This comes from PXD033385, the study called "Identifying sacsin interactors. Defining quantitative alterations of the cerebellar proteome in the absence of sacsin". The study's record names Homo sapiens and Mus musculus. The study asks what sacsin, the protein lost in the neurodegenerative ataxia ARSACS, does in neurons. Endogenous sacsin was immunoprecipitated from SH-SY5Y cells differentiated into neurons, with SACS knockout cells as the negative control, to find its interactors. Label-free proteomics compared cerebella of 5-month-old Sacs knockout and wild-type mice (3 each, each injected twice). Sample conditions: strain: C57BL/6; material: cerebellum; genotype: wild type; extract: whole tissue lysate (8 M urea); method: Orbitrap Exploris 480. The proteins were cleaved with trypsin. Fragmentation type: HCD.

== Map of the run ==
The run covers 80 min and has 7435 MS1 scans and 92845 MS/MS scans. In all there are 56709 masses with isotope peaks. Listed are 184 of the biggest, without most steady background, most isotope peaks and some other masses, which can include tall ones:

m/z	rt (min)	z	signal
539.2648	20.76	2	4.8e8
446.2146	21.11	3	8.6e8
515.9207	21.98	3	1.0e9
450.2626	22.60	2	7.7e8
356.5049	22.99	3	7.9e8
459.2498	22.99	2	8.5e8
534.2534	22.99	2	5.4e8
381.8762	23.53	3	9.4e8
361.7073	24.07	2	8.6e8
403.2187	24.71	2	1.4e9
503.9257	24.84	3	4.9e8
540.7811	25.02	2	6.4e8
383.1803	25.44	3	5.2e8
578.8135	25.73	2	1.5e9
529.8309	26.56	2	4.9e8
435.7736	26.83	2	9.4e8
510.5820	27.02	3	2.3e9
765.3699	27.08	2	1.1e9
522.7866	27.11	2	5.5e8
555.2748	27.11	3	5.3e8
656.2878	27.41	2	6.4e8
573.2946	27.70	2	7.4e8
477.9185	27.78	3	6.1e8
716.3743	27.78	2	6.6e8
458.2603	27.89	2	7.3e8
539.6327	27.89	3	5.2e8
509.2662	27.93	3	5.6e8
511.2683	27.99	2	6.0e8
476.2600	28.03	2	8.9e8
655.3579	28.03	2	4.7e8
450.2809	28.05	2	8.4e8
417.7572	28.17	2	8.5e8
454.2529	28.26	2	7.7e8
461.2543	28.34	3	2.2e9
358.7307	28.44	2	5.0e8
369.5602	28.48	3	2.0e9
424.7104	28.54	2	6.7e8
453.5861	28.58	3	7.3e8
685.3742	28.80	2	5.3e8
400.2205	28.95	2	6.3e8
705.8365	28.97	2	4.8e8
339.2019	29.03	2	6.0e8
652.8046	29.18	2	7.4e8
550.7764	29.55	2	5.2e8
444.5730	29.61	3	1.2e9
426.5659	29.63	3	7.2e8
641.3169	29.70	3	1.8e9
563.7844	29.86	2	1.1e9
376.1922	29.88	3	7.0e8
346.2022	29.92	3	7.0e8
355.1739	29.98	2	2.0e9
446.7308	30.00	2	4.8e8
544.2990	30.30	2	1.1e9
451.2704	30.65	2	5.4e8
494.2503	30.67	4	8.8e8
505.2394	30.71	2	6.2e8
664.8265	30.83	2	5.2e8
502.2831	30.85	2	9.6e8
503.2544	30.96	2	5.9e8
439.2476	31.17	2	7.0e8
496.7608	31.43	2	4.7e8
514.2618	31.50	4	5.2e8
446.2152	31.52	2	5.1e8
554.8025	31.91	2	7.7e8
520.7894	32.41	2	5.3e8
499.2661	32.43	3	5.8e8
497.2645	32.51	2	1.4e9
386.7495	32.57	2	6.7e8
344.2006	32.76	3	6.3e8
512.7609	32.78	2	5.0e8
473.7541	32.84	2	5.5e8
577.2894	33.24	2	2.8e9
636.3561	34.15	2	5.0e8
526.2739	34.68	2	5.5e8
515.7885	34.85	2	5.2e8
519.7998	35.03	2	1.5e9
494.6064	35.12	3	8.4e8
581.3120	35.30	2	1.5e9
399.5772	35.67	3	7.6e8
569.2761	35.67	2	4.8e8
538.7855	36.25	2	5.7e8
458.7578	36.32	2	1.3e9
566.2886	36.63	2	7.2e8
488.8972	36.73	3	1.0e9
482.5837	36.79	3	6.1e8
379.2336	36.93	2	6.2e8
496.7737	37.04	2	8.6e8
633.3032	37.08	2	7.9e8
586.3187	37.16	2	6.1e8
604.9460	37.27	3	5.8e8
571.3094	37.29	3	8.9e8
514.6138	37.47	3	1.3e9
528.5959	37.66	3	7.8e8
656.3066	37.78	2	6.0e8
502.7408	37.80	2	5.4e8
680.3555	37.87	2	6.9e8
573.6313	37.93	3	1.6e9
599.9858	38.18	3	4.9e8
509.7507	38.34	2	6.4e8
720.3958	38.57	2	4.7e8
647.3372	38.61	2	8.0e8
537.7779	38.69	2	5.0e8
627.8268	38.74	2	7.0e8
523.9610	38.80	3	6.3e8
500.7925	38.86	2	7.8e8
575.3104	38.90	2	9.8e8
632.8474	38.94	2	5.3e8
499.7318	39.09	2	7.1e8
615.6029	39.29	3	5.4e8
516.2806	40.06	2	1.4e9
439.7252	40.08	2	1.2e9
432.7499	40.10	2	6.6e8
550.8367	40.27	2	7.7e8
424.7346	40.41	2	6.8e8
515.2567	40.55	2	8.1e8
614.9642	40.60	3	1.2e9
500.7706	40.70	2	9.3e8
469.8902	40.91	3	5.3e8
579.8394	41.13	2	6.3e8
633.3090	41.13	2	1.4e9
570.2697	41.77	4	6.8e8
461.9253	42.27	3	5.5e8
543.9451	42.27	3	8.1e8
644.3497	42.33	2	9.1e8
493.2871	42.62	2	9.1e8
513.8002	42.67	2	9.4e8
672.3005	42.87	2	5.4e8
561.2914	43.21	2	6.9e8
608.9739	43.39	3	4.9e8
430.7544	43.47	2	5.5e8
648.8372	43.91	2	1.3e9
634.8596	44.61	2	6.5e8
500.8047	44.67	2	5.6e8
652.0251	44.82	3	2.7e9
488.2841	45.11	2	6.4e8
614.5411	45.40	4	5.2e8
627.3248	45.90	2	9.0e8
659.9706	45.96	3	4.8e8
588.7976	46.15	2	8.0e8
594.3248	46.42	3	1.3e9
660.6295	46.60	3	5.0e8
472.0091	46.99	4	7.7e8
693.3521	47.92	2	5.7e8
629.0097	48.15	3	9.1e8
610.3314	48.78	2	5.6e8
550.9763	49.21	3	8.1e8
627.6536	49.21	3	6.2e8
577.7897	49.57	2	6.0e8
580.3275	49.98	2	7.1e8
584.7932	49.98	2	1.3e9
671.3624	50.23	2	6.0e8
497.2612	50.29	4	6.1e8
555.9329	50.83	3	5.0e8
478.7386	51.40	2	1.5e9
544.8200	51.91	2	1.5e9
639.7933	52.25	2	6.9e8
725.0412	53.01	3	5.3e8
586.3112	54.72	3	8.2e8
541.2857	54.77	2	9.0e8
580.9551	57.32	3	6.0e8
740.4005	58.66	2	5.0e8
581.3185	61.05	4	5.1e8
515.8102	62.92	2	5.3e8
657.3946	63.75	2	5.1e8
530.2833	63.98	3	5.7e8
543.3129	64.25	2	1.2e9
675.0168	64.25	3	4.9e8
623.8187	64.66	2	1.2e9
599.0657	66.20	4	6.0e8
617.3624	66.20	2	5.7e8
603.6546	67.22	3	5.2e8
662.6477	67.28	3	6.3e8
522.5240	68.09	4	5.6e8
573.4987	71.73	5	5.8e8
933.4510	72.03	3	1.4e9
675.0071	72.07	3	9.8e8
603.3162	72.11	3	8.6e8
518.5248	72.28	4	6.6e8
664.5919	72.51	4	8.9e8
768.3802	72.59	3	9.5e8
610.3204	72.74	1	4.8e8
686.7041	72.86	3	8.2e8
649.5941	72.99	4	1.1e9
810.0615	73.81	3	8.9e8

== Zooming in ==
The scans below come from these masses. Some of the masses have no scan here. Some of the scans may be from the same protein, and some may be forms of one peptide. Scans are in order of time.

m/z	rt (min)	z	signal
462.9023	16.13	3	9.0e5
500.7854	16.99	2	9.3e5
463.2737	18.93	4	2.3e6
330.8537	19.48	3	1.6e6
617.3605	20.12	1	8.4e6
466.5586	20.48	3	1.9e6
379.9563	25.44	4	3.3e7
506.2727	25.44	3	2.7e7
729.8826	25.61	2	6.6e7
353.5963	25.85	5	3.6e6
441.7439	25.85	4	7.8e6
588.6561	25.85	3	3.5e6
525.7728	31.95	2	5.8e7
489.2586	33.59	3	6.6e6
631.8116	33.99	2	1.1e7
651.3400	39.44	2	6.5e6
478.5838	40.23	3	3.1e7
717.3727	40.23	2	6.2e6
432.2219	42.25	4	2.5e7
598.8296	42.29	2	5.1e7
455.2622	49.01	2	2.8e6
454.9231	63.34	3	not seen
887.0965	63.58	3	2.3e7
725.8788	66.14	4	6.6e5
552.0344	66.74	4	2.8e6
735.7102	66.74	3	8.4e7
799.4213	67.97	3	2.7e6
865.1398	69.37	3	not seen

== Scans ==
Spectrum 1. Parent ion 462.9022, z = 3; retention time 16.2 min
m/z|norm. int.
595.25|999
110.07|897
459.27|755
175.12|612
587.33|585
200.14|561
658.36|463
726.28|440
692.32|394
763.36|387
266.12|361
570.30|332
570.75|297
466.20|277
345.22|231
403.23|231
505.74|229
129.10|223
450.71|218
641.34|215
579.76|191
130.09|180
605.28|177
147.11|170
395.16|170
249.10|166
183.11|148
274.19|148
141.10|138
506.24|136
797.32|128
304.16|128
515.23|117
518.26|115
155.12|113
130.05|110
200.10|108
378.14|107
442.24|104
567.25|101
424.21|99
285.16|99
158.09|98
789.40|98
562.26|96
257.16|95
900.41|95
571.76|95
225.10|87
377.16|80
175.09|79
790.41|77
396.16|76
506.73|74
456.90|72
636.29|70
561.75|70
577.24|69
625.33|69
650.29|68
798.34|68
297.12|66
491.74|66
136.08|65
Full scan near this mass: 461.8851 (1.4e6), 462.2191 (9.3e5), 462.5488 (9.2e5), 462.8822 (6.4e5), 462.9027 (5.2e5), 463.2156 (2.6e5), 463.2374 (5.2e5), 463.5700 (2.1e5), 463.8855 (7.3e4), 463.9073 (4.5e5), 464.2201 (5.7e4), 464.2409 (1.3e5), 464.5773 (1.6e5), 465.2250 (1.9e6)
Candidate sequences:
  HSHSRIEYMVK: 0.98
Interpreted peaks: 147.11 is y1 | 625.33 is y10^2 | 225.10 is b2 | 605.28 is b5 | 424.21 is b7^2 | 505.74 is b8^2 | 129.10 is y1-H2O | 130.09 is y1-NH3 | 562.26 is b9-H2O^2 | 456.90 is precursor-H2O^3 | 110.07 is Imm-H | 136.08 is Imm-Y
Probably co-isolated: HQEAEMAQNAVR, 3+, precursor 461.89. Ions: 175.12 is y1 | 266.12 is b2 | 274.19 is y2 | 345.22 is y3 | 459.27 is y4 | 466.20 is b4 | 587.33 is y5 | 595.25 is b5 | 658.36 is y6 | 726.28 is b6 | 797.32 is b7

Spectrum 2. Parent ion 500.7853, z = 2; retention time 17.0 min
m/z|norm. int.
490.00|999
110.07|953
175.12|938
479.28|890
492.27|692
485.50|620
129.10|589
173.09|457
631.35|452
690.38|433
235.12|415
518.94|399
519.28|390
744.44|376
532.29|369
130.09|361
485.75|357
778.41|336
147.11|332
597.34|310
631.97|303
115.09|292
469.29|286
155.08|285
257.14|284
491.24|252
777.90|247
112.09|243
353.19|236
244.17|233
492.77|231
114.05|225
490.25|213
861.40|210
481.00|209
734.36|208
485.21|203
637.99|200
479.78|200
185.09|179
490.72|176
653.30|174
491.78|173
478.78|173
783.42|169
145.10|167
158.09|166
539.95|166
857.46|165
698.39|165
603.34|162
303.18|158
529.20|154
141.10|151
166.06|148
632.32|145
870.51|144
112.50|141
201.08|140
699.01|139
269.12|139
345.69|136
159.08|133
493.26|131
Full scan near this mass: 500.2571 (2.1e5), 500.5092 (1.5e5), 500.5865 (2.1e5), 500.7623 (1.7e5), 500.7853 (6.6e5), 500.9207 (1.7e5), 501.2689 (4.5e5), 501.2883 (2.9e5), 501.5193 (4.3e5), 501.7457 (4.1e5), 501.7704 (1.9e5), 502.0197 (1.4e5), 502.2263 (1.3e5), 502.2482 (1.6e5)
Candidate sequences:
  [Carbamyl]-GRLVQTQR: 0.85
Interpreted peaks: 175.12 is y1 | 303.18 is y2 | 532.29 is y4 | 631.35 is y5 | 744.44 is y6 | 257.14 is b2 | 469.29 is b4 | 597.34 is b5 | 698.39 is b6 | 158.09 is y1-NH3 | 353.19 is b3-NH3 | 491.78 is precursor-H2O^2 | 492.27 is precursor-NH3^2 | 112.09 is Imm-R-NH3

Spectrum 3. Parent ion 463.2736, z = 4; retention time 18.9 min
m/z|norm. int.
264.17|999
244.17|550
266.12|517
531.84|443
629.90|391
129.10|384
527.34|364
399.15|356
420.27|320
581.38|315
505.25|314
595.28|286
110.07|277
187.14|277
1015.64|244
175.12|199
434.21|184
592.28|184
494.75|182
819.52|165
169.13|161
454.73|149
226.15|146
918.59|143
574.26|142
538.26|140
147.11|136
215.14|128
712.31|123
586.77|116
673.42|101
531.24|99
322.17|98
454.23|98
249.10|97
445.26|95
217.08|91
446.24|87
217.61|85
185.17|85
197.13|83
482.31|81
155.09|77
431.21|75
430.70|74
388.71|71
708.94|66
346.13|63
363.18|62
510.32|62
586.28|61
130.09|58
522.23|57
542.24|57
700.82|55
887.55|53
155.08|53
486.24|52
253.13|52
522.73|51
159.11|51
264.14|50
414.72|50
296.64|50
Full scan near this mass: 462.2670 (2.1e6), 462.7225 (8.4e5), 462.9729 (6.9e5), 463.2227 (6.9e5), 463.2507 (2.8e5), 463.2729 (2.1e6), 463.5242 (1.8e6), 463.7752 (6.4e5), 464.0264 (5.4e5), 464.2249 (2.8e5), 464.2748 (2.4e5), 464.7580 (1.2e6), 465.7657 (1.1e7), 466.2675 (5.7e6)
Candidate sequences:
  HQPAASPVVVRAPPAKPK: 0.99
Interpreted peaks: 147.11 is y1 | 244.17 is y2 | 482.31 is y9^2 | 531.84 is y10^2 | 581.38 is y11^2 | 629.90 is y12^2 | 420.27 is y12^3 | 673.42 is y13^2 | 708.94 is y14^2 | 266.12 is b2 | 363.18 is b3 | 434.21 is b4 | 217.61 is b4^2 | 505.25 is b5 | 253.13 is b5^2 | 592.28 is b6 | 296.64 is b6^2 | 129.10 is y1-H2O | 130.09 is y1-NH3 | 226.15 is y2-H2O | 249.10 is b2-NH3 | 169.13 is int PV-CO | 197.13 is int PV | 110.07 is Imm-H

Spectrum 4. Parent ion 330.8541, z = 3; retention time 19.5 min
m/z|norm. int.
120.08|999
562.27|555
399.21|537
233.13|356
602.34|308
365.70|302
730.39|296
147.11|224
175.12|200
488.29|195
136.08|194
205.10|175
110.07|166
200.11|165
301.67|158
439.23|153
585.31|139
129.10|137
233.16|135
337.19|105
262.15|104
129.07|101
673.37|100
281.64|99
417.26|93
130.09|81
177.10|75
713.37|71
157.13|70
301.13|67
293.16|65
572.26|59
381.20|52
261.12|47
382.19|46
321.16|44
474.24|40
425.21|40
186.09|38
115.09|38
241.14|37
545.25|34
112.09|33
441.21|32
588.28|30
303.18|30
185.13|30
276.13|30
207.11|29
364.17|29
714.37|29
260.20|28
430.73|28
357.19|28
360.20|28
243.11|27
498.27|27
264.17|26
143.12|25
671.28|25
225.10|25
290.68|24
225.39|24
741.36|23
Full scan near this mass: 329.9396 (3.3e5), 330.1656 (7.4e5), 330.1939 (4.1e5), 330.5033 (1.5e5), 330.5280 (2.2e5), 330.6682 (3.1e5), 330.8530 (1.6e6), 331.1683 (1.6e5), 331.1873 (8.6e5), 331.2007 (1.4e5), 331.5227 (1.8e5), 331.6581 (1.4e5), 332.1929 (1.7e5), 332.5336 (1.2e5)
Candidate sequences:
  LFGANANRK: 0.99
Interpreted peaks: 147.11 is y1 | 417.26 is y3 | 488.29 is y4 | 602.34 is y5 | 301.67 is y5^2 | 673.37 is y6 | 337.19 is y6^2 | 730.39 is y7 | 365.70 is y7^2 | 439.23 is y8^2 | 129.10 is y1-H2O | 130.09 is y1-NH3 | 585.31 is y5-NH3 | 293.16 is y5-NH3^2 | 713.37 is y7-NH3 | 357.19 is y7-NH3^2 | 233.16 is a2 | 129.07 is int GA | 177.10 is int FG-CO | 186.09 is int AN | 205.10 is int FG | 243.11 is int GAN | 276.13 is int FGA | 112.09 is Imm-R-NH3 | 120.08 is Imm-F

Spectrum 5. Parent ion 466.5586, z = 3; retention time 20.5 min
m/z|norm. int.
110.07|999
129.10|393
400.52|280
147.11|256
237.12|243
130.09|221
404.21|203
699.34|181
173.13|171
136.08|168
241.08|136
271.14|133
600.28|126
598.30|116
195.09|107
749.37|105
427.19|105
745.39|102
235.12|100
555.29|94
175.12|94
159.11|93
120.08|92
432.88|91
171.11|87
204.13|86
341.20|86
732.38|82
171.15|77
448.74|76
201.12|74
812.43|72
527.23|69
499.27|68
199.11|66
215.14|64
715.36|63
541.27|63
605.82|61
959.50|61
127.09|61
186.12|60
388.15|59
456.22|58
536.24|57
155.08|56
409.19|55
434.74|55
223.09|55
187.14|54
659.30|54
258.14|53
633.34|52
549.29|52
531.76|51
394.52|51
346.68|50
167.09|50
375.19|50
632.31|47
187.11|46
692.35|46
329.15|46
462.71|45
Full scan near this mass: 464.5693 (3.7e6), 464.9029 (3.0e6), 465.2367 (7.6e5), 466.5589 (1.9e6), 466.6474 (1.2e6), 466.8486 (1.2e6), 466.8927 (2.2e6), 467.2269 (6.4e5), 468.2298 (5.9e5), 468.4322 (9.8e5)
Candidate sequences:
  TPHCFLTGHGAEK: 0.99
Interpreted peaks: 147.11 is y1 | 404.21 is y4 | 541.27 is y5 | 271.14 is y5^2 | 598.30 is y6 | 812.43 is y8 | 959.50 is y9 | 531.76 is y10^2 | 600.28 is y11^2 | 400.52 is y11^3 | 432.88 is y12^3 | 199.11 is b2 | 699.34 is b6 | 129.10 is y1-H2O | 130.09 is y1-NH3 | 258.14 is y2-H2O | 171.11 is a2 | 388.15 is int HCF | 110.07 is Imm-H | 120.08 is Imm-F

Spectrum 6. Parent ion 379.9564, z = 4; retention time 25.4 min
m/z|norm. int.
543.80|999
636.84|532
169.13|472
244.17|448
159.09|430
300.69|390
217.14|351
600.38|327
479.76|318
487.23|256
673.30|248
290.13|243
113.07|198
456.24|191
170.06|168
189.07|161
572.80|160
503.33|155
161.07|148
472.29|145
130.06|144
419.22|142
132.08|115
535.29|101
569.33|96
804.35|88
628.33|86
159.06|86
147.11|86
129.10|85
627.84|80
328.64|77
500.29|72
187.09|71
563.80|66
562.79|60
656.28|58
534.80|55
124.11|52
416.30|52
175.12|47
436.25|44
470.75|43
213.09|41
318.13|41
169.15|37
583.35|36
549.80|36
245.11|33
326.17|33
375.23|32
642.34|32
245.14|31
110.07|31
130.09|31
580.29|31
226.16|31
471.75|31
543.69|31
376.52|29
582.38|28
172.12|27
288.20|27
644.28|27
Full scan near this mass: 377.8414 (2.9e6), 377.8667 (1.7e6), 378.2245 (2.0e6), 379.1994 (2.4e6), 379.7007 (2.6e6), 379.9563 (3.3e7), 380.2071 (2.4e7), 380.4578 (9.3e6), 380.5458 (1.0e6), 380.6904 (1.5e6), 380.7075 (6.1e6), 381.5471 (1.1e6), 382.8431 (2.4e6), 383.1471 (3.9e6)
Candidate sequences:
  IMWSQRDPSLRK: 0.99
Interpreted peaks: 147.11 is y1 | 416.30 is y3 | 503.33 is y4 | 600.38 is y5 | 300.69 is y5^2 | 500.29 is y8^2 | 543.80 is y9^2 | 636.84 is y10^2 | 129.10 is y1-H2O | 130.09 is y1-NH3 | 582.38 is y5-H2O | 583.35 is y5-NH3 | 534.80 is y9-H2O^2 | 535.29 is y9-NH3^2 | 627.84 is y10-H2O^2 | 628.33 is y10-NH3^2 | 217.14 is a2 | 213.09 is int DP | 290.13 is int MW-CO | 318.13 is int MW | 487.23 is int SQRD | 159.09 is Imm-W

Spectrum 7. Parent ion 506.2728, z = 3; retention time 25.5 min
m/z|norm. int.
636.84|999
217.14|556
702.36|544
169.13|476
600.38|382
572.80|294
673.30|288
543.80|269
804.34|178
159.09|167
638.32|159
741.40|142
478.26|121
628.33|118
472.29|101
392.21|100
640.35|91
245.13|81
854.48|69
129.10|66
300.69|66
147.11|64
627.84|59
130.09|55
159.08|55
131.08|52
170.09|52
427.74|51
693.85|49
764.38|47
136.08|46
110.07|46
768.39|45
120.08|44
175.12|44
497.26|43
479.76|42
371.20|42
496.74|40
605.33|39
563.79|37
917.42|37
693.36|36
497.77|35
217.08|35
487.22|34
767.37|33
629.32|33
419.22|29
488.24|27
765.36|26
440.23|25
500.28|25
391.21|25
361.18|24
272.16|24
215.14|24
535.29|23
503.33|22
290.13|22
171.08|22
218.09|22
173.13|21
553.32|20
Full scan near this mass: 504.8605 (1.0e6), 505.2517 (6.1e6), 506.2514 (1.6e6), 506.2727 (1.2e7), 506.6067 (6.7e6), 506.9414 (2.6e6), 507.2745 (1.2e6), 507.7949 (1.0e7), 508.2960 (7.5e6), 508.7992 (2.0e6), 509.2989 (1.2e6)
The same neutral mass as scan 6, in a different charge state and at about the same time. The peaks in common include scan 6's y1, y4, y5, y5^2, y8^2, y9^2 and y10^2.
Candidate sequences:
  IMWSQRDPSLRK: 0.99
Interpreted peaks: 147.11 is y1 | 503.33 is y4 | 600.38 is y5 | 300.69 is y5^2 | 500.28 is y8^2 | 543.80 is y9^2 | 636.84 is y10^2 | 702.36 is y11^2 | 245.13 is b2 | 917.42 is b7 | 129.10 is y1-H2O | 130.09 is y1-NH3 | 854.48 is y7-NH3 | 427.74 is y7-NH3^2 | 535.29 is y9-NH3^2 | 627.84 is y10-H2O^2 | 628.33 is y10-NH3^2 | 693.36 is y11-H2O^2 | 693.85 is y11-NH3^2 | 217.14 is a2 | 487.22 is int SQRD | 159.09 is Imm-W

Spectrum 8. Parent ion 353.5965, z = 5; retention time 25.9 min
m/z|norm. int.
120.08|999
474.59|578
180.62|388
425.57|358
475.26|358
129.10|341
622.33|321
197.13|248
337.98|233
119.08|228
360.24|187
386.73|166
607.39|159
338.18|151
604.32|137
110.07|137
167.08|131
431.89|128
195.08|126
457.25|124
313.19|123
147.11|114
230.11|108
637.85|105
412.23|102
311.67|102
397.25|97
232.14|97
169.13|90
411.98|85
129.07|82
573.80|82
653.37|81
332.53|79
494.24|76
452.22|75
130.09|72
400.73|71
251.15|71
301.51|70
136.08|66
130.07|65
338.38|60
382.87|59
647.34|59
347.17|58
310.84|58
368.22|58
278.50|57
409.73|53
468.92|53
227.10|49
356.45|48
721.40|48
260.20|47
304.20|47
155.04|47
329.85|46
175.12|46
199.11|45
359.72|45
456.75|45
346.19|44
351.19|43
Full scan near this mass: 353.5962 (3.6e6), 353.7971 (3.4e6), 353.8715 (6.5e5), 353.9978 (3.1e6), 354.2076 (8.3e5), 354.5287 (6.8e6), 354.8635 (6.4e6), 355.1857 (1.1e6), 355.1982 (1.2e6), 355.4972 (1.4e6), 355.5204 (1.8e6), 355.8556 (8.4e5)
Candidate sequences:
  TQIFGDRKPVFDGRK: 0.99
Interpreted peaks: 147.11 is y1 | 360.24 is y3 | 180.62 is y3^2 | 475.26 is y4 | 622.33 is y5 | 311.67 is y5^2 | 721.40 is y6 | 409.73 is y7^2 | 368.22 is y9^3 | 637.85 is y11^2 | 425.57 is y11^3 | 474.59 is y12^3 | 230.11 is b2 | 468.92 is b12^3 | 129.10 is y1-H2O | 130.09 is y1-NH3 | 457.25 is y4-H2O | 604.32 is y5-H2O | 400.73 is y7-H2O^2 | 169.13 is int PV-CO | 197.13 is int PV | 120.08 is Imm-F

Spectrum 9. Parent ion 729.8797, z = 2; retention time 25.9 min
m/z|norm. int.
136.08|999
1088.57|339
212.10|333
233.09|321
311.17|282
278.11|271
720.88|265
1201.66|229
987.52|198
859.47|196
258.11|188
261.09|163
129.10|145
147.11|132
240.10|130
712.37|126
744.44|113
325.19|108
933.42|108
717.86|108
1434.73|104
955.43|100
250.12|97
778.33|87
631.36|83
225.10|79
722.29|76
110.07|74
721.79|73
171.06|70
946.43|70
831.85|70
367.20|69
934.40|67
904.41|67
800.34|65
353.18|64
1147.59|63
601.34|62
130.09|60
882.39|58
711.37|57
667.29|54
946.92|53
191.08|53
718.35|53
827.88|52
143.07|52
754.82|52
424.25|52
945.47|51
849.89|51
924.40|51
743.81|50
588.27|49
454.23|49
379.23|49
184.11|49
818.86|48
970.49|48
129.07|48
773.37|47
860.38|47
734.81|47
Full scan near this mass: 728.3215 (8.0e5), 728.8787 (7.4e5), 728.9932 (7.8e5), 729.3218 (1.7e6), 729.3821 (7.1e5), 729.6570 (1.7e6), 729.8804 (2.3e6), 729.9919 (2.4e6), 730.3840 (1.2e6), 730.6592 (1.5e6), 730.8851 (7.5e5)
Candidate sequences:
  EQLTQDLQEARK: 0.99
Interpreted peaks: 147.11 is y1 | 631.36 is y5 | 744.44 is y6 | 859.47 is y7 | 987.52 is y8 | 1088.57 is y9 | 1201.66 is y10 | 601.34 is y10^2 | 258.11 is b2 | 129.10 is y1-H2O | 130.09 is y1-NH3 | 970.49 is y8-NH3 | 240.10 is b2-H2O | 353.18 is b3-H2O | 454.23 is b4-H2O | 720.88 is precursor-H2O^2

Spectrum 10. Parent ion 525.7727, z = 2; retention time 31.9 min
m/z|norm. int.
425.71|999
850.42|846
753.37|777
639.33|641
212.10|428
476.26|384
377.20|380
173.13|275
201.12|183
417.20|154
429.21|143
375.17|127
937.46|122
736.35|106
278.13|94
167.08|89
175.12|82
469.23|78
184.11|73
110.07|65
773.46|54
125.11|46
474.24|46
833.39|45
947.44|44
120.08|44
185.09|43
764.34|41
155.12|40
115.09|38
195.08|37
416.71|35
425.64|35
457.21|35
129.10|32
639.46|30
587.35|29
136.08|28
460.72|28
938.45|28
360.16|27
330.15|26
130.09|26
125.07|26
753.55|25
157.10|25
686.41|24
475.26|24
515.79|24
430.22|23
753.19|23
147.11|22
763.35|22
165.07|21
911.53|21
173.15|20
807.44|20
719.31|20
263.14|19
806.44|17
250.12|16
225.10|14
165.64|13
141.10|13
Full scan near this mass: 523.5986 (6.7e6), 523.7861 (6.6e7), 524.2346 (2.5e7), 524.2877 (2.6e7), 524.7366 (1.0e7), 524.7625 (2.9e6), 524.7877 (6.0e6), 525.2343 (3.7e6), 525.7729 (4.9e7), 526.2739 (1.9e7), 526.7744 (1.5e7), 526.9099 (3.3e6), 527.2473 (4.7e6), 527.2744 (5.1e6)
Candidate sequences:
  LSPNYVVCR: 0.99
Interpreted peaks: 175.12 is y1 | 278.13 is y2 | 377.20 is y3 | 476.26 is y4 | 639.33 is y5 | 753.37 is y6 | 850.42 is y7 | 425.71 is y7^2 | 469.23 is y8^2 | 201.12 is b2 | 736.35 is y6-NH3 | 833.39 is y7-NH3 | 417.20 is y7-NH3^2 | 460.72 is y8-NH3^2 | 173.13 is a2 | 157.10 is int SP-CO | 167.08 is int SP-H2O | 184.11 is int PN-CO | 185.09 is int SP | 212.10 is int PN | 263.14 is int YV | 375.17 is int PNY | 136.08 is Imm-Y

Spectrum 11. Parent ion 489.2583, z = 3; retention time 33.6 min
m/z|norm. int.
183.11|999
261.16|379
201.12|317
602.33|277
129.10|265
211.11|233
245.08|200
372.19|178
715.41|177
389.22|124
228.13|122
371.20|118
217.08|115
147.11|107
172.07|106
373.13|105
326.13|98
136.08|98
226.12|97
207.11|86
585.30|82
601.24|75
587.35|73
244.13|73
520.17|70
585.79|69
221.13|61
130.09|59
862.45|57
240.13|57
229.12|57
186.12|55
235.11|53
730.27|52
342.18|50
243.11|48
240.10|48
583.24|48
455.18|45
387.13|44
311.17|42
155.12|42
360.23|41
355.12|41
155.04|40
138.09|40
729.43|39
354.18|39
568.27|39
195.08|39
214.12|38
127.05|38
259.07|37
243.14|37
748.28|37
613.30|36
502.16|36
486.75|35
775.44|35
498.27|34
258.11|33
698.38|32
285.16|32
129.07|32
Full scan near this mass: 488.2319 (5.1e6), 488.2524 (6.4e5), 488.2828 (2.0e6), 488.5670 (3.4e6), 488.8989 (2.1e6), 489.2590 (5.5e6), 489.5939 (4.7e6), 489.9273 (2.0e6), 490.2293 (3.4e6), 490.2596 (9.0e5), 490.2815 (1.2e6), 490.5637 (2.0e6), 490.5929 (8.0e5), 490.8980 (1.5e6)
Candidate sequences:
  GNLAYATSTGGIVNK: 0.99
Interpreted peaks: 147.11 is y1 | 261.16 is y2 | 360.23 is y3 | 587.35 is y6 | 775.44 is y8 | 172.07 is b2 | 285.16 is b3 | 129.10 is y1-H2O | 130.09 is y1-NH3 | 243.14 is y2-H2O | 244.13 is y2-NH3 | 155.04 is b2-NH3 | 136.08 is Imm-Y
Probably co-isolated: EVDEQM[Oxidation]LNVQNK, 3+, precursor 488.23. Ions: 389.22 is y3 | 601.24 is b5 | 602.33 is y5 | 715.41 is y6 | 862.45 is y7

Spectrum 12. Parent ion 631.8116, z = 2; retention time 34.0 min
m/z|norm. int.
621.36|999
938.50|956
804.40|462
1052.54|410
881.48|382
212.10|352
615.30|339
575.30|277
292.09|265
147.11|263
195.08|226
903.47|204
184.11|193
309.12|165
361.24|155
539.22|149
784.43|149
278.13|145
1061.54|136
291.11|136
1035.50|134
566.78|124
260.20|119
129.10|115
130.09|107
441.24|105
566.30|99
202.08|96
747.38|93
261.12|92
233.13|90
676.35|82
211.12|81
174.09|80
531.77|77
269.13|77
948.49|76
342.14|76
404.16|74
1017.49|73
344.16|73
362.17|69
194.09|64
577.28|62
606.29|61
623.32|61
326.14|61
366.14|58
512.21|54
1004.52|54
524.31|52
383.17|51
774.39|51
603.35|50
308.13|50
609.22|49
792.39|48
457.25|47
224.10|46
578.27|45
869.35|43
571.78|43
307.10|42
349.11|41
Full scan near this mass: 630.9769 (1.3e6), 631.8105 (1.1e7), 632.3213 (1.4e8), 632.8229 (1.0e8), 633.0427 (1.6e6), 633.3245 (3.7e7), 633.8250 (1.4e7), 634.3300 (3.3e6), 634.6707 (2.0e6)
Candidate sequences:
  NSGTVGAVALDCR: 0.99
Interpreted peaks: 278.13 is y2 | 577.28 is y5 | 676.35 is y6 | 747.38 is y7 | 804.40 is y8 | 903.47 is y9 | 1004.52 is y10 | 1061.54 is y11 | 202.08 is b2 | 342.14 is b4-H2O | 174.09 is a2

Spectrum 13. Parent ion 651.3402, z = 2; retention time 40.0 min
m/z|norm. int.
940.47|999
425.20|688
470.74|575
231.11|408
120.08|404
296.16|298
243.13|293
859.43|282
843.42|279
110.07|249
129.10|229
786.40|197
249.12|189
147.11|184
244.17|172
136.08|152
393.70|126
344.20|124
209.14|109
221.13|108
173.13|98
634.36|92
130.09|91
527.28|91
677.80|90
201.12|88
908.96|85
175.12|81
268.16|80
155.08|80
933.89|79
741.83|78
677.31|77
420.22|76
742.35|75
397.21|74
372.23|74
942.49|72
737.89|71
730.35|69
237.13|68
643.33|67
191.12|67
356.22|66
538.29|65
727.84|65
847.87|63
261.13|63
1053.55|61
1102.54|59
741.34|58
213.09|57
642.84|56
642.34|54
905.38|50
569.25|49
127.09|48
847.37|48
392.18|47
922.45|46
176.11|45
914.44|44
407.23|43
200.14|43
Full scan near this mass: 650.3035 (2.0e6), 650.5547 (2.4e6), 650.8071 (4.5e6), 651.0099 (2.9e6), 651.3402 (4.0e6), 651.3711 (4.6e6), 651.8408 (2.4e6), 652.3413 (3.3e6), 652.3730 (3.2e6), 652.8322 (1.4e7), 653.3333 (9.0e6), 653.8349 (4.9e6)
Candidate sequences:
  FTLPGPSTEGPAK: 0.99
Interpreted peaks: 147.11 is y1 | 372.23 is y4 | 786.40 is y8 | 393.70 is y8^2 | 843.42 is y9 | 940.47 is y10 | 470.74 is y10^2 | 1053.55 is y11 | 527.28 is y11^2 | 249.12 is b2 | 129.10 is y1-H2O | 130.09 is y1-NH3 | 200.14 is y2-H2O | 201.12 is y2-NH3 | 231.11 is b2-H2O | 344.20 is b3-H2O | 221.13 is a2 | 642.34 is precursor-H2O^2 | 127.09 is int PG-CO | 155.08 is int PG | 268.16 is int LPG | 569.25 is int PGPSTE | 120.08 is Imm-F | 642.84 is precursor-H2O^2 M+1 | 643.33 is precursor-H2O^2 M+2

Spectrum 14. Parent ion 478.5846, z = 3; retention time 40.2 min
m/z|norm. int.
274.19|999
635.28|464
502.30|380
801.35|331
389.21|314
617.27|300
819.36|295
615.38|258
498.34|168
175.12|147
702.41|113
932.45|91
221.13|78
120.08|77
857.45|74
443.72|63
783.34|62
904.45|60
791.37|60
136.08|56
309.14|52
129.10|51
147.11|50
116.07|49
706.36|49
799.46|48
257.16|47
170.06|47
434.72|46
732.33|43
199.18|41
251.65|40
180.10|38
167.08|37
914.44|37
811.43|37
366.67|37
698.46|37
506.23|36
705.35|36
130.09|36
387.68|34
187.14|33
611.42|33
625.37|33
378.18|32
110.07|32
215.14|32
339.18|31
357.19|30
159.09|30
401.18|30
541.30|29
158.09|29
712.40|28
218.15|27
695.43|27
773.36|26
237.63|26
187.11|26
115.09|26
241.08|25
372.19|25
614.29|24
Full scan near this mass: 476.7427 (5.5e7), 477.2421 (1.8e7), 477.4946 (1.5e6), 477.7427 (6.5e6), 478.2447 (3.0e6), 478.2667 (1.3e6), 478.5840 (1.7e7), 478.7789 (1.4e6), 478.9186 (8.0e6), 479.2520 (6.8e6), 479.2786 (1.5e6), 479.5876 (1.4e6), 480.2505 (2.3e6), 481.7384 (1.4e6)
Candidate sequences:
  EARYDPSLLDVR: 0.99
Interpreted peaks: 175.12 is y1 | 274.19 is y2 | 389.21 is y3 | 502.30 is y4 | 251.65 is y4^2 | 615.38 is y5 | 702.41 is y6 | 799.46 is y7 | 357.19 is b3 | 635.28 is b5 | 732.33 is b6 | 366.67 is b6^2 | 819.36 is b7 | 932.45 is b8 | 158.09 is y1-NH3 | 257.16 is y2-NH3 | 372.19 is y3-NH3 | 339.18 is b3-H2O | 617.27 is b5-H2O | 309.14 is b5-H2O^2 | 801.35 is b7-H2O | 401.18 is b7-H2O^2 | 914.44 is b8-H2O | 791.37 is a7 | 904.45 is a8 | 506.23 is int ARYD | 136.08 is Imm-Y

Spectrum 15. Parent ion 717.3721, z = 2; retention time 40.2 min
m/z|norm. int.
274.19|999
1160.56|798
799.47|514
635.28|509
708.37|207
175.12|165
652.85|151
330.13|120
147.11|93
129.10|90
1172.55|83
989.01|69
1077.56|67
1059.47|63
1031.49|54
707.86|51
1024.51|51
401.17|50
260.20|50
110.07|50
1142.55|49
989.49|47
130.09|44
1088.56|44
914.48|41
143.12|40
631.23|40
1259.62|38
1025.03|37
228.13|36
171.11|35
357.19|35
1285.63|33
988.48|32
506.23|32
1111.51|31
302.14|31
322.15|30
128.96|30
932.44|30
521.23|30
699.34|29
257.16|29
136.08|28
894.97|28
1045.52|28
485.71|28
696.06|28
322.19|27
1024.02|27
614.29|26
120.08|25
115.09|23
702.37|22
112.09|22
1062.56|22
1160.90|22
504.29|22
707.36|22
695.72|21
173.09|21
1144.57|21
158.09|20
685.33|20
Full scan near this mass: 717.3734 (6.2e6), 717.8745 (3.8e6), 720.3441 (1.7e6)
Same neutral mass as scan 14, at another charge and at about the same time. The peaks in common include scan 14's b3, b5, b8, y1, y2 and y7.
Candidate sequences:
  EARYDPSLLDVR: 0.99
Interpreted peaks: 175.12 is y1 | 274.19 is y2 | 799.47 is y7 | 914.48 is y8 | 1077.56 is y9 | 652.85 is y11^2 | 357.19 is b3 | 635.28 is b5 | 932.44 is b8 | 1160.56 is b10 | 1259.62 is b11 | 158.09 is y1-NH3 | 257.16 is y2-NH3 | 1142.55 is b10-H2O | 173.09 is a2 | 708.37 is precursor-H2O^2 | 506.23 is int ARYD | 112.09 is Imm-R-NH3 | 136.08 is Imm-Y

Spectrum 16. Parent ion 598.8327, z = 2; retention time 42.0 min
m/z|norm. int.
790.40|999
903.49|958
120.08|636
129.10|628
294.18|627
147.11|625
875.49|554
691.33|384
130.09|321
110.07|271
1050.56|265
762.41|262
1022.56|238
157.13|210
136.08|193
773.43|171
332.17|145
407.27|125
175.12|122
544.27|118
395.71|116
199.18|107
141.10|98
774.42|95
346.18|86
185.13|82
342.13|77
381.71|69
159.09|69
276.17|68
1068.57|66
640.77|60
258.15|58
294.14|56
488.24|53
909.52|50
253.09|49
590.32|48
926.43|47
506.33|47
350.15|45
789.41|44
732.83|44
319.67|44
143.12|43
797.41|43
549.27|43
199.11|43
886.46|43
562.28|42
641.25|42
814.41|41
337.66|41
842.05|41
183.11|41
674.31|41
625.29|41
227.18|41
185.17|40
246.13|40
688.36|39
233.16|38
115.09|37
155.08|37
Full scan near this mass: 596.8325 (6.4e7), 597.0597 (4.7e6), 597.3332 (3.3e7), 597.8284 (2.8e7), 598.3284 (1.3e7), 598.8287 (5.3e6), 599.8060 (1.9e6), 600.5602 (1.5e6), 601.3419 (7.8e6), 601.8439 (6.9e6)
Candidate sequences:
  MRGQAFVIFK: 0.99
Interpreted peaks: 147.11 is y1 | 294.18 is y2 | 407.27 is y3 | 506.33 is y4 | 909.52 is y8 | 544.27 is b5 | 691.33 is b6 | 790.40 is b7 | 395.71 is b7^2 | 903.49 is b8 | 1050.56 is b9 | 129.10 is y1-H2O | 130.09 is y1-NH3 | 276.17 is y2-H2O | 674.31 is b6-NH3 | 337.66 is b6-NH3^2 | 886.46 is b8-NH3 | 762.41 is a7 | 875.49 is a8 | 1022.56 is a9 | 590.32 is precursor-NH3^2 | 120.08 is Imm-F

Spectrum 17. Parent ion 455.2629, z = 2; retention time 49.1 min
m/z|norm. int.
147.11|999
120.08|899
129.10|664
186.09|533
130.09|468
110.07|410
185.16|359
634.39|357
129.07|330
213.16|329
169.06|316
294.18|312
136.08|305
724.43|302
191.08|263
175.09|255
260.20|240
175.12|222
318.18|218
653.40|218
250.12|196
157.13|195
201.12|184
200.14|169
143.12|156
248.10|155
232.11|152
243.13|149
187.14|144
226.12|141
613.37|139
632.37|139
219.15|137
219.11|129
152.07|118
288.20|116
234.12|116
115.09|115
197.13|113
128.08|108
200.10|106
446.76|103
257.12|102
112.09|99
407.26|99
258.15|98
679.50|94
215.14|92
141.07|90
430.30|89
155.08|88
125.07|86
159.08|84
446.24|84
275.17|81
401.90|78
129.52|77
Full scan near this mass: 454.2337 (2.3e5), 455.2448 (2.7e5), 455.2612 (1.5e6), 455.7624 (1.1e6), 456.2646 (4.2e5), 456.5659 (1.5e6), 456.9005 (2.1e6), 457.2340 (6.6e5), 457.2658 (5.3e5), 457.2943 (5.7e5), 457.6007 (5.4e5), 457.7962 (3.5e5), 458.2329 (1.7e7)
Relative to scan 16, the neutral mass is about 287.14 Da lighter. Recurring here: scan 16's y1, y2 and y3. Moved by the same mass: scan 16's b5 to 257.12 (b3 here).
Candidate sequences:
  GQAFVIFK: 0.95
Interpreted peaks: 147.11 is y1 | 294.18 is y2 | 407.26 is y3 | 653.40 is y5 | 724.43 is y6 | 186.09 is b2 | 257.12 is b3 | 129.10 is y1-H2O | 130.09 is y1-NH3 | 169.06 is b2-NH3 | 318.18 is int AFV | 446.24 is int QAFV | 120.08 is Imm-F

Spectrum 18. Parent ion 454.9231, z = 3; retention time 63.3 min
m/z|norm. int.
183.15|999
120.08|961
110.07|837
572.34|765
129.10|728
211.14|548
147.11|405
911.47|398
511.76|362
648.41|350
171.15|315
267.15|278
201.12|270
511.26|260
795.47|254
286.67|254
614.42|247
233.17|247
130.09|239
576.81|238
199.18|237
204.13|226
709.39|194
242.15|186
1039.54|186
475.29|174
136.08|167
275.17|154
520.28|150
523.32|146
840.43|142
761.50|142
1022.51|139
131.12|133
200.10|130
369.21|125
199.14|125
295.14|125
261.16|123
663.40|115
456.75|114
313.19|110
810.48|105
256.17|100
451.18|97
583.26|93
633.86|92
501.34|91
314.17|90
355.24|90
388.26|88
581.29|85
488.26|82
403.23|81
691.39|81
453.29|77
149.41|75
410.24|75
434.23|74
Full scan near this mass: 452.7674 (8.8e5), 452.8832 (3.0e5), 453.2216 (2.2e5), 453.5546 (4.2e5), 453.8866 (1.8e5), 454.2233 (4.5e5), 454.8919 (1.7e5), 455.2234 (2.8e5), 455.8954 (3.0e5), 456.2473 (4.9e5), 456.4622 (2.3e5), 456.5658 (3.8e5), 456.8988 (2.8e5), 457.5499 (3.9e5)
Candidate sequences:
  PLIQAMHPSLAGK: 0.99
Interpreted peaks: 147.11 is y1 | 204.13 is y2 | 275.17 is y3 | 388.26 is y4 | 475.29 is y5 | 572.34 is y6 | 286.67 is y6^2 | 709.39 is y7 | 840.43 is y8 | 911.47 is y9 | 1039.54 is y10 | 520.28 is y10^2 | 576.81 is y11^2 | 211.14 is b2 | 523.32 is b5 | 488.26 is b9^2 | 129.10 is y1-H2O | 130.09 is y1-NH3 | 691.39 is y7-H2O | 1022.51 is y10-NH3 | 511.26 is y10-H2O^2 | 511.76 is y10-NH3^2 | 183.15 is a2 | 200.10 is int QA | 201.12 is int SL | 242.15 is int IQ | 313.19 is int IQA | 369.21 is int PSLA | 110.07 is Imm-H

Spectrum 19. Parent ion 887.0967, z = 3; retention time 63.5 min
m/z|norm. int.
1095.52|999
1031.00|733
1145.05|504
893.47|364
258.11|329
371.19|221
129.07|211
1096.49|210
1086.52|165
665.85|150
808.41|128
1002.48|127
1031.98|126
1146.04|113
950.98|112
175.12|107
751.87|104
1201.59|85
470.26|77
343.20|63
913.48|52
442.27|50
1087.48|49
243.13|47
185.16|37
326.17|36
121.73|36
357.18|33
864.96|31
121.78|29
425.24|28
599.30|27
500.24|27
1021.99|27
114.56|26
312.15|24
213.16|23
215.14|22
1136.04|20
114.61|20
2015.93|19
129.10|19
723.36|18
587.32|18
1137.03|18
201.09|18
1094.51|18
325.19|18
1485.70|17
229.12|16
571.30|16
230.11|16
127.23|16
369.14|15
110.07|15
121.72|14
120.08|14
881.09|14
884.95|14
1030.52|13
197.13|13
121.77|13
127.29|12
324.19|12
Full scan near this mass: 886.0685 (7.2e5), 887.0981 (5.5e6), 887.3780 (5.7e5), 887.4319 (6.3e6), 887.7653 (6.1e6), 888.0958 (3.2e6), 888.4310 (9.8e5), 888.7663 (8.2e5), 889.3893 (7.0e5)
Candidate sequences:
  GAELVEGCDGILGDNFRPTQPLSDR: 0.99
Interpreted peaks: 175.12 is y1 | 913.48 is y8 | 665.85 is y11^2 | 723.36 is y12^2 | 751.87 is y13^2 | 808.41 is y14^2 | 864.96 is y15^2 | 893.47 is y16^2 | 950.98 is y17^2 | 1002.48 is y18^2 | 1031.00 is y19^2 | 1095.52 is y20^2 | 1145.05 is y21^2 | 1201.59 is y22^2 | 129.07 is b2 | 258.11 is b3 | 371.19 is b4 | 470.26 is b5 | 599.30 is b6 | 1485.70 is y13-NH3 | 884.95 is y16-NH3^2 | 1021.99 is y19-H2O^2 | 1086.52 is y20-H2O^2 | 1136.04 is y21-H2O^2 | 230.11 is a3 | 343.20 is a4 | 442.27 is a5 | 571.30 is a6 | 881.09 is precursor-H2O^3 | 185.16 is int LV-CO | 201.09 is int AE | 213.16 is int LV | 215.14 is int EL-CO | 229.12 is int VE | 243.13 is int EL | 120.08 is Imm-F

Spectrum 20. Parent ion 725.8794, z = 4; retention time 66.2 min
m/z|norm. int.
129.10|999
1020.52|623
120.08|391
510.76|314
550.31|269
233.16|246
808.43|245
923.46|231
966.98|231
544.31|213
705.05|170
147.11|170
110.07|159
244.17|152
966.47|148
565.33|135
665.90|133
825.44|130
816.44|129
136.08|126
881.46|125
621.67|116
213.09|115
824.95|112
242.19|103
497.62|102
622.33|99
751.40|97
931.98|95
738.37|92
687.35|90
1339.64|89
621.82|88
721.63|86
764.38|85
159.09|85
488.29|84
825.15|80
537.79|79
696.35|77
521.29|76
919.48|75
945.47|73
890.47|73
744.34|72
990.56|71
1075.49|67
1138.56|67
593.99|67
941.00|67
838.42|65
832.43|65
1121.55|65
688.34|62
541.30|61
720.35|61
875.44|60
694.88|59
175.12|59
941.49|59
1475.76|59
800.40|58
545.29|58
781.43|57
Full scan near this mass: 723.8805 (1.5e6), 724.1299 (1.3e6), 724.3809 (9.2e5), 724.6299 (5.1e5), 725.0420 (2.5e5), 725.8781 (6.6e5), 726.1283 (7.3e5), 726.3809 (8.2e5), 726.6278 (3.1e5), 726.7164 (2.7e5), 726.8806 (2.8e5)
Candidate sequences:
  FLKPVELRLPHC[Carbamidomethyl]ASMTPDGWSFALK: 0.90
Interpreted peaks: 147.11 is y1 | 565.33 is y5 | 751.40 is y6 | 808.43 is y7 | 923.46 is y8 | 1020.52 is y9 | 510.76 is y9^2 | 1121.55 is y10 | 1339.64 is y12 | 665.90 is b11^2 | 497.62 is b12^3 | 781.43 is b13^2 | 521.29 is b13^3 | 824.95 is b14^2 | 550.31 is b14^3 | 890.47 is b15^2 | 593.99 is b15^3 | 941.00 is b16^2 | 129.10 is y1-H2O | 242.19 is y2-H2O | 816.44 is b14-NH3^2 | 881.46 is b15-H2O^2 | 931.98 is b16-H2O^2 | 233.16 is a2 | 721.63 is precursor-NH3^4 | 213.09 is int PD | 110.07 is Imm-H | 120.08 is Imm-F | 159.09 is Imm-W

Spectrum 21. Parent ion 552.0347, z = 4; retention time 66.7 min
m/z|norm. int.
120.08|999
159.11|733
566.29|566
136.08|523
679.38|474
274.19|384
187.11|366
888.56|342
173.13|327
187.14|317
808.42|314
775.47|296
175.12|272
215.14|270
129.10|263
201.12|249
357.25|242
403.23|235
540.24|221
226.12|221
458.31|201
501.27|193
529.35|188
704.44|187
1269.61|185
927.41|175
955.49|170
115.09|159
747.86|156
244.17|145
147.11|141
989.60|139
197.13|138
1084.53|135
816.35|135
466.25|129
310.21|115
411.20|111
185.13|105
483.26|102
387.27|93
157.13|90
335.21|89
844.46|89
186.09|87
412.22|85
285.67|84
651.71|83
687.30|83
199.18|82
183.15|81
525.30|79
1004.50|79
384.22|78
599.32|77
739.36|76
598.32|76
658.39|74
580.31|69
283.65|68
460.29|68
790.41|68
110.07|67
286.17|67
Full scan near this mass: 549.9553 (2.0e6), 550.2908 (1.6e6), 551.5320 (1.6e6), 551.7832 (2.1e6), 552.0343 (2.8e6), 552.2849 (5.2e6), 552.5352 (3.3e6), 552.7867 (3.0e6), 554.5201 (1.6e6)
Candidate sequences:
  SVLSGGPLPQGQEFELYEVR: 0.99
Interpreted peaks: 175.12 is y1 | 274.19 is y2 | 403.23 is y3 | 566.29 is y4 | 283.65 is y4^2 | 679.38 is y5 | 808.42 is y6 | 955.49 is y7 | 1084.53 is y8 | 1269.61 is y10 | 747.86 is y12^2 | 187.11 is b2 | 501.27 is b6 | 598.32 is b7 | 790.41 is y6-H2O | 739.36 is y12-NH3^2 | 483.26 is b6-H2O | 580.31 is b7-H2O | 159.11 is a2 | 173.13 is int LS-CO | 186.09 is int QG | 201.12 is int LS | 226.12 is int PQ | 411.20 is int PQGQ | 540.24 is int PQGQE | 120.08 is Imm-F | 136.08 is Imm-Y

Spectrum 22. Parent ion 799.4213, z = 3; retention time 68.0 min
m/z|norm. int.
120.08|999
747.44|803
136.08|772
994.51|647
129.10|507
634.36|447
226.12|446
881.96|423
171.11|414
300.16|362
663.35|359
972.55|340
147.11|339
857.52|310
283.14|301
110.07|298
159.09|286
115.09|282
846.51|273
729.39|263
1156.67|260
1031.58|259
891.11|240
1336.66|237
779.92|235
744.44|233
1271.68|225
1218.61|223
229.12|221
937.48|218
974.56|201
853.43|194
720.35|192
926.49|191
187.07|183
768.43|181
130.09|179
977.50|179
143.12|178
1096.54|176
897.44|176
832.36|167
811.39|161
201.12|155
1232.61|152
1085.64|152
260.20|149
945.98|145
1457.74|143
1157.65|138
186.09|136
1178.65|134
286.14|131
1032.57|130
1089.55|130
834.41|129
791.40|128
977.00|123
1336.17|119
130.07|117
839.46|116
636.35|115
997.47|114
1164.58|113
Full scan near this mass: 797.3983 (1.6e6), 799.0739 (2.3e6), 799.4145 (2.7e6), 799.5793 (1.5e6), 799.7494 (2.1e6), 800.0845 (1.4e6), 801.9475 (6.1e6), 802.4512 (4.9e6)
Candidate sequences:
  LDVSKPTNAYEFGQVLSTISAR: 0.90
Interpreted peaks: 634.36 is y6 | 747.44 is y7 | 846.51 is y8 | 974.56 is y9 | 1031.58 is y10 | 1178.65 is y11 | 229.12 is b2 | 926.49 is b9 | 1089.55 is b10 | 1218.61 is b11 | 881.96 is b16^2 | 201.12 is a2 | 120.08 is Imm-F | 136.08 is Imm-Y

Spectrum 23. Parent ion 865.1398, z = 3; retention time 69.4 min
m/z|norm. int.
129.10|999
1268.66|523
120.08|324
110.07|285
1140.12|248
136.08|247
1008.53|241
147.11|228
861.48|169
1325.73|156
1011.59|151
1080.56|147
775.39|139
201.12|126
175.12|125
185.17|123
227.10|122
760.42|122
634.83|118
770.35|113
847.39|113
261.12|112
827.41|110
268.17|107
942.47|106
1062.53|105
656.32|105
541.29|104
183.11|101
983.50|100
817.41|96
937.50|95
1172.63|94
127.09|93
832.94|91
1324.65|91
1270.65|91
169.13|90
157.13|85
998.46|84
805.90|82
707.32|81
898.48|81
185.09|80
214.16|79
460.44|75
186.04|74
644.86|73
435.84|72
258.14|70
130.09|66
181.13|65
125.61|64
Candidate sequences:
  EGKPPISVKFEIPYFTTSGIQVR: 0.90
Interpreted peaks: 175.12 is y1 | 760.42 is y7 | 861.48 is y8 | 1008.53 is y9 | 1268.66 is y11 | 634.83 is y11^2 | 1140.12 is y20^2 | 1325.73 is b12 | 258.14 is int SGI | 120.08 is Imm-F | 136.08 is Imm-Y

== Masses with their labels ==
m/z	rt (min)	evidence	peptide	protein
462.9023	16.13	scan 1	HSHSRIEYMVK	Ap1m1
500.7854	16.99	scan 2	[Carbamyl]-GRLVQTQR	Atp6v1e1 (or a close relative)
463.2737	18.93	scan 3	HQPAASPVVVRAPPAKPK	Mobp
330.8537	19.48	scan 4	LFGANANRK	Atp6v1e1
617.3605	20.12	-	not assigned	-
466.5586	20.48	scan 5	TPHCFLTGHGAEK	Asrgl1
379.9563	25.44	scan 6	IMWSQRDPSLRK	Pabpc1 (or a close relative)
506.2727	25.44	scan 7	IMWSQRDPSLRK	Pabpc1 (or a close relative)
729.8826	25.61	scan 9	EQLTQDLQEARK	Gripap1
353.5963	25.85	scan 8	TQIFGDRKPVFDGRK	Ago2
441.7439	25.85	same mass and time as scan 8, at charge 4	TQIFGDRKPVFDGRK	Ago2
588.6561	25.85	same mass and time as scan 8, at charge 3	TQIFGDRKPVFDGRK	Ago2
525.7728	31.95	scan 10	LSPNYVVCR	Ca8
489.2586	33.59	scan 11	GNLAYATSTGGIVNK	Asrgl1
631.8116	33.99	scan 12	NSGTVGAVALDCR	Asrgl1
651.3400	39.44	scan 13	FTLPGPSTEGPAK	Rogdi
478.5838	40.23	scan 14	EARYDPSLLDVR	Ca8
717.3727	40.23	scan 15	EARYDPSLLDVR	Ca8
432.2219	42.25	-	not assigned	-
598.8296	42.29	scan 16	MRGQAFVIFK	Snrpa (or a close relative)
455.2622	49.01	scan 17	GQAFVIFK	Snrpa (or a close relative)
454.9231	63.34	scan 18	PLIQAMHPSLAGK	Pabpc1
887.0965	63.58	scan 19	GAELVEGCDGILGDNFRPTQPLSDR	Ca8
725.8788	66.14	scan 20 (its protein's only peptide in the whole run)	FLKPVELRLPHC[Carbamidomethyl]ASMTPDGWSFALK	Tjp1 (rests on one peptide)
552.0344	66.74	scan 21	SVLSGGPLPQGQEFELYEVR	Ca8
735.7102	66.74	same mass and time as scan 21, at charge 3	SVLSGGPLPQGQEFELYEVR	Ca8
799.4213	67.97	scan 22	LDVSKPTNAYEFGQVLSTISAR	Spag1
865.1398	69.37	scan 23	EGKPPISVKFEIPYFTTSGIQVR	Ap1m1

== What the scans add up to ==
- Scans 1 and 23: 2 peptides of AP-1 complex subunit mu-1 (Ap1m1, P35585). These scans cover residues 286-296 and 371-393 of its 423 residues.
- Scans 2 and 4: 2 peptides of V-type proton ATPase subunit E 1 (Atp6v1e1, P50518). These scans cover residues 43-50 and 215-223 of its 226 residues. 1 of the peptides could also come from a close relative.
- Scans 5, 11 and 12: 3 peptides of Isoaspartyl peptidase/L-asparaginase (Asrgl1, Q8C0M9). These scans cover residues 129-141 and 182-209 of its 326 residues.
- Scans 6, 7 and 18: 2 peptides of Polyadenylate-binding protein 1 (Pabpc1, P29341). These scans cover residues 84-95 and 568-580 of its 636 residues. 1 of the peptides could also come from a close relative.
- Scans 10, 14, 15, 19 and 21: 4 peptides of Carbonic anhydrase-related protein (Ca8, P28651). These scans cover residues 59-79, 98-117 and 260-284 of its 291 residues.
- Scans 16 and 17: 2 peptides of U1 small nuclear ribonucleoprotein A (Snrpa, Q62189). These scans cover residues 57-66 of its 287 residues. Each could also come from a close relative.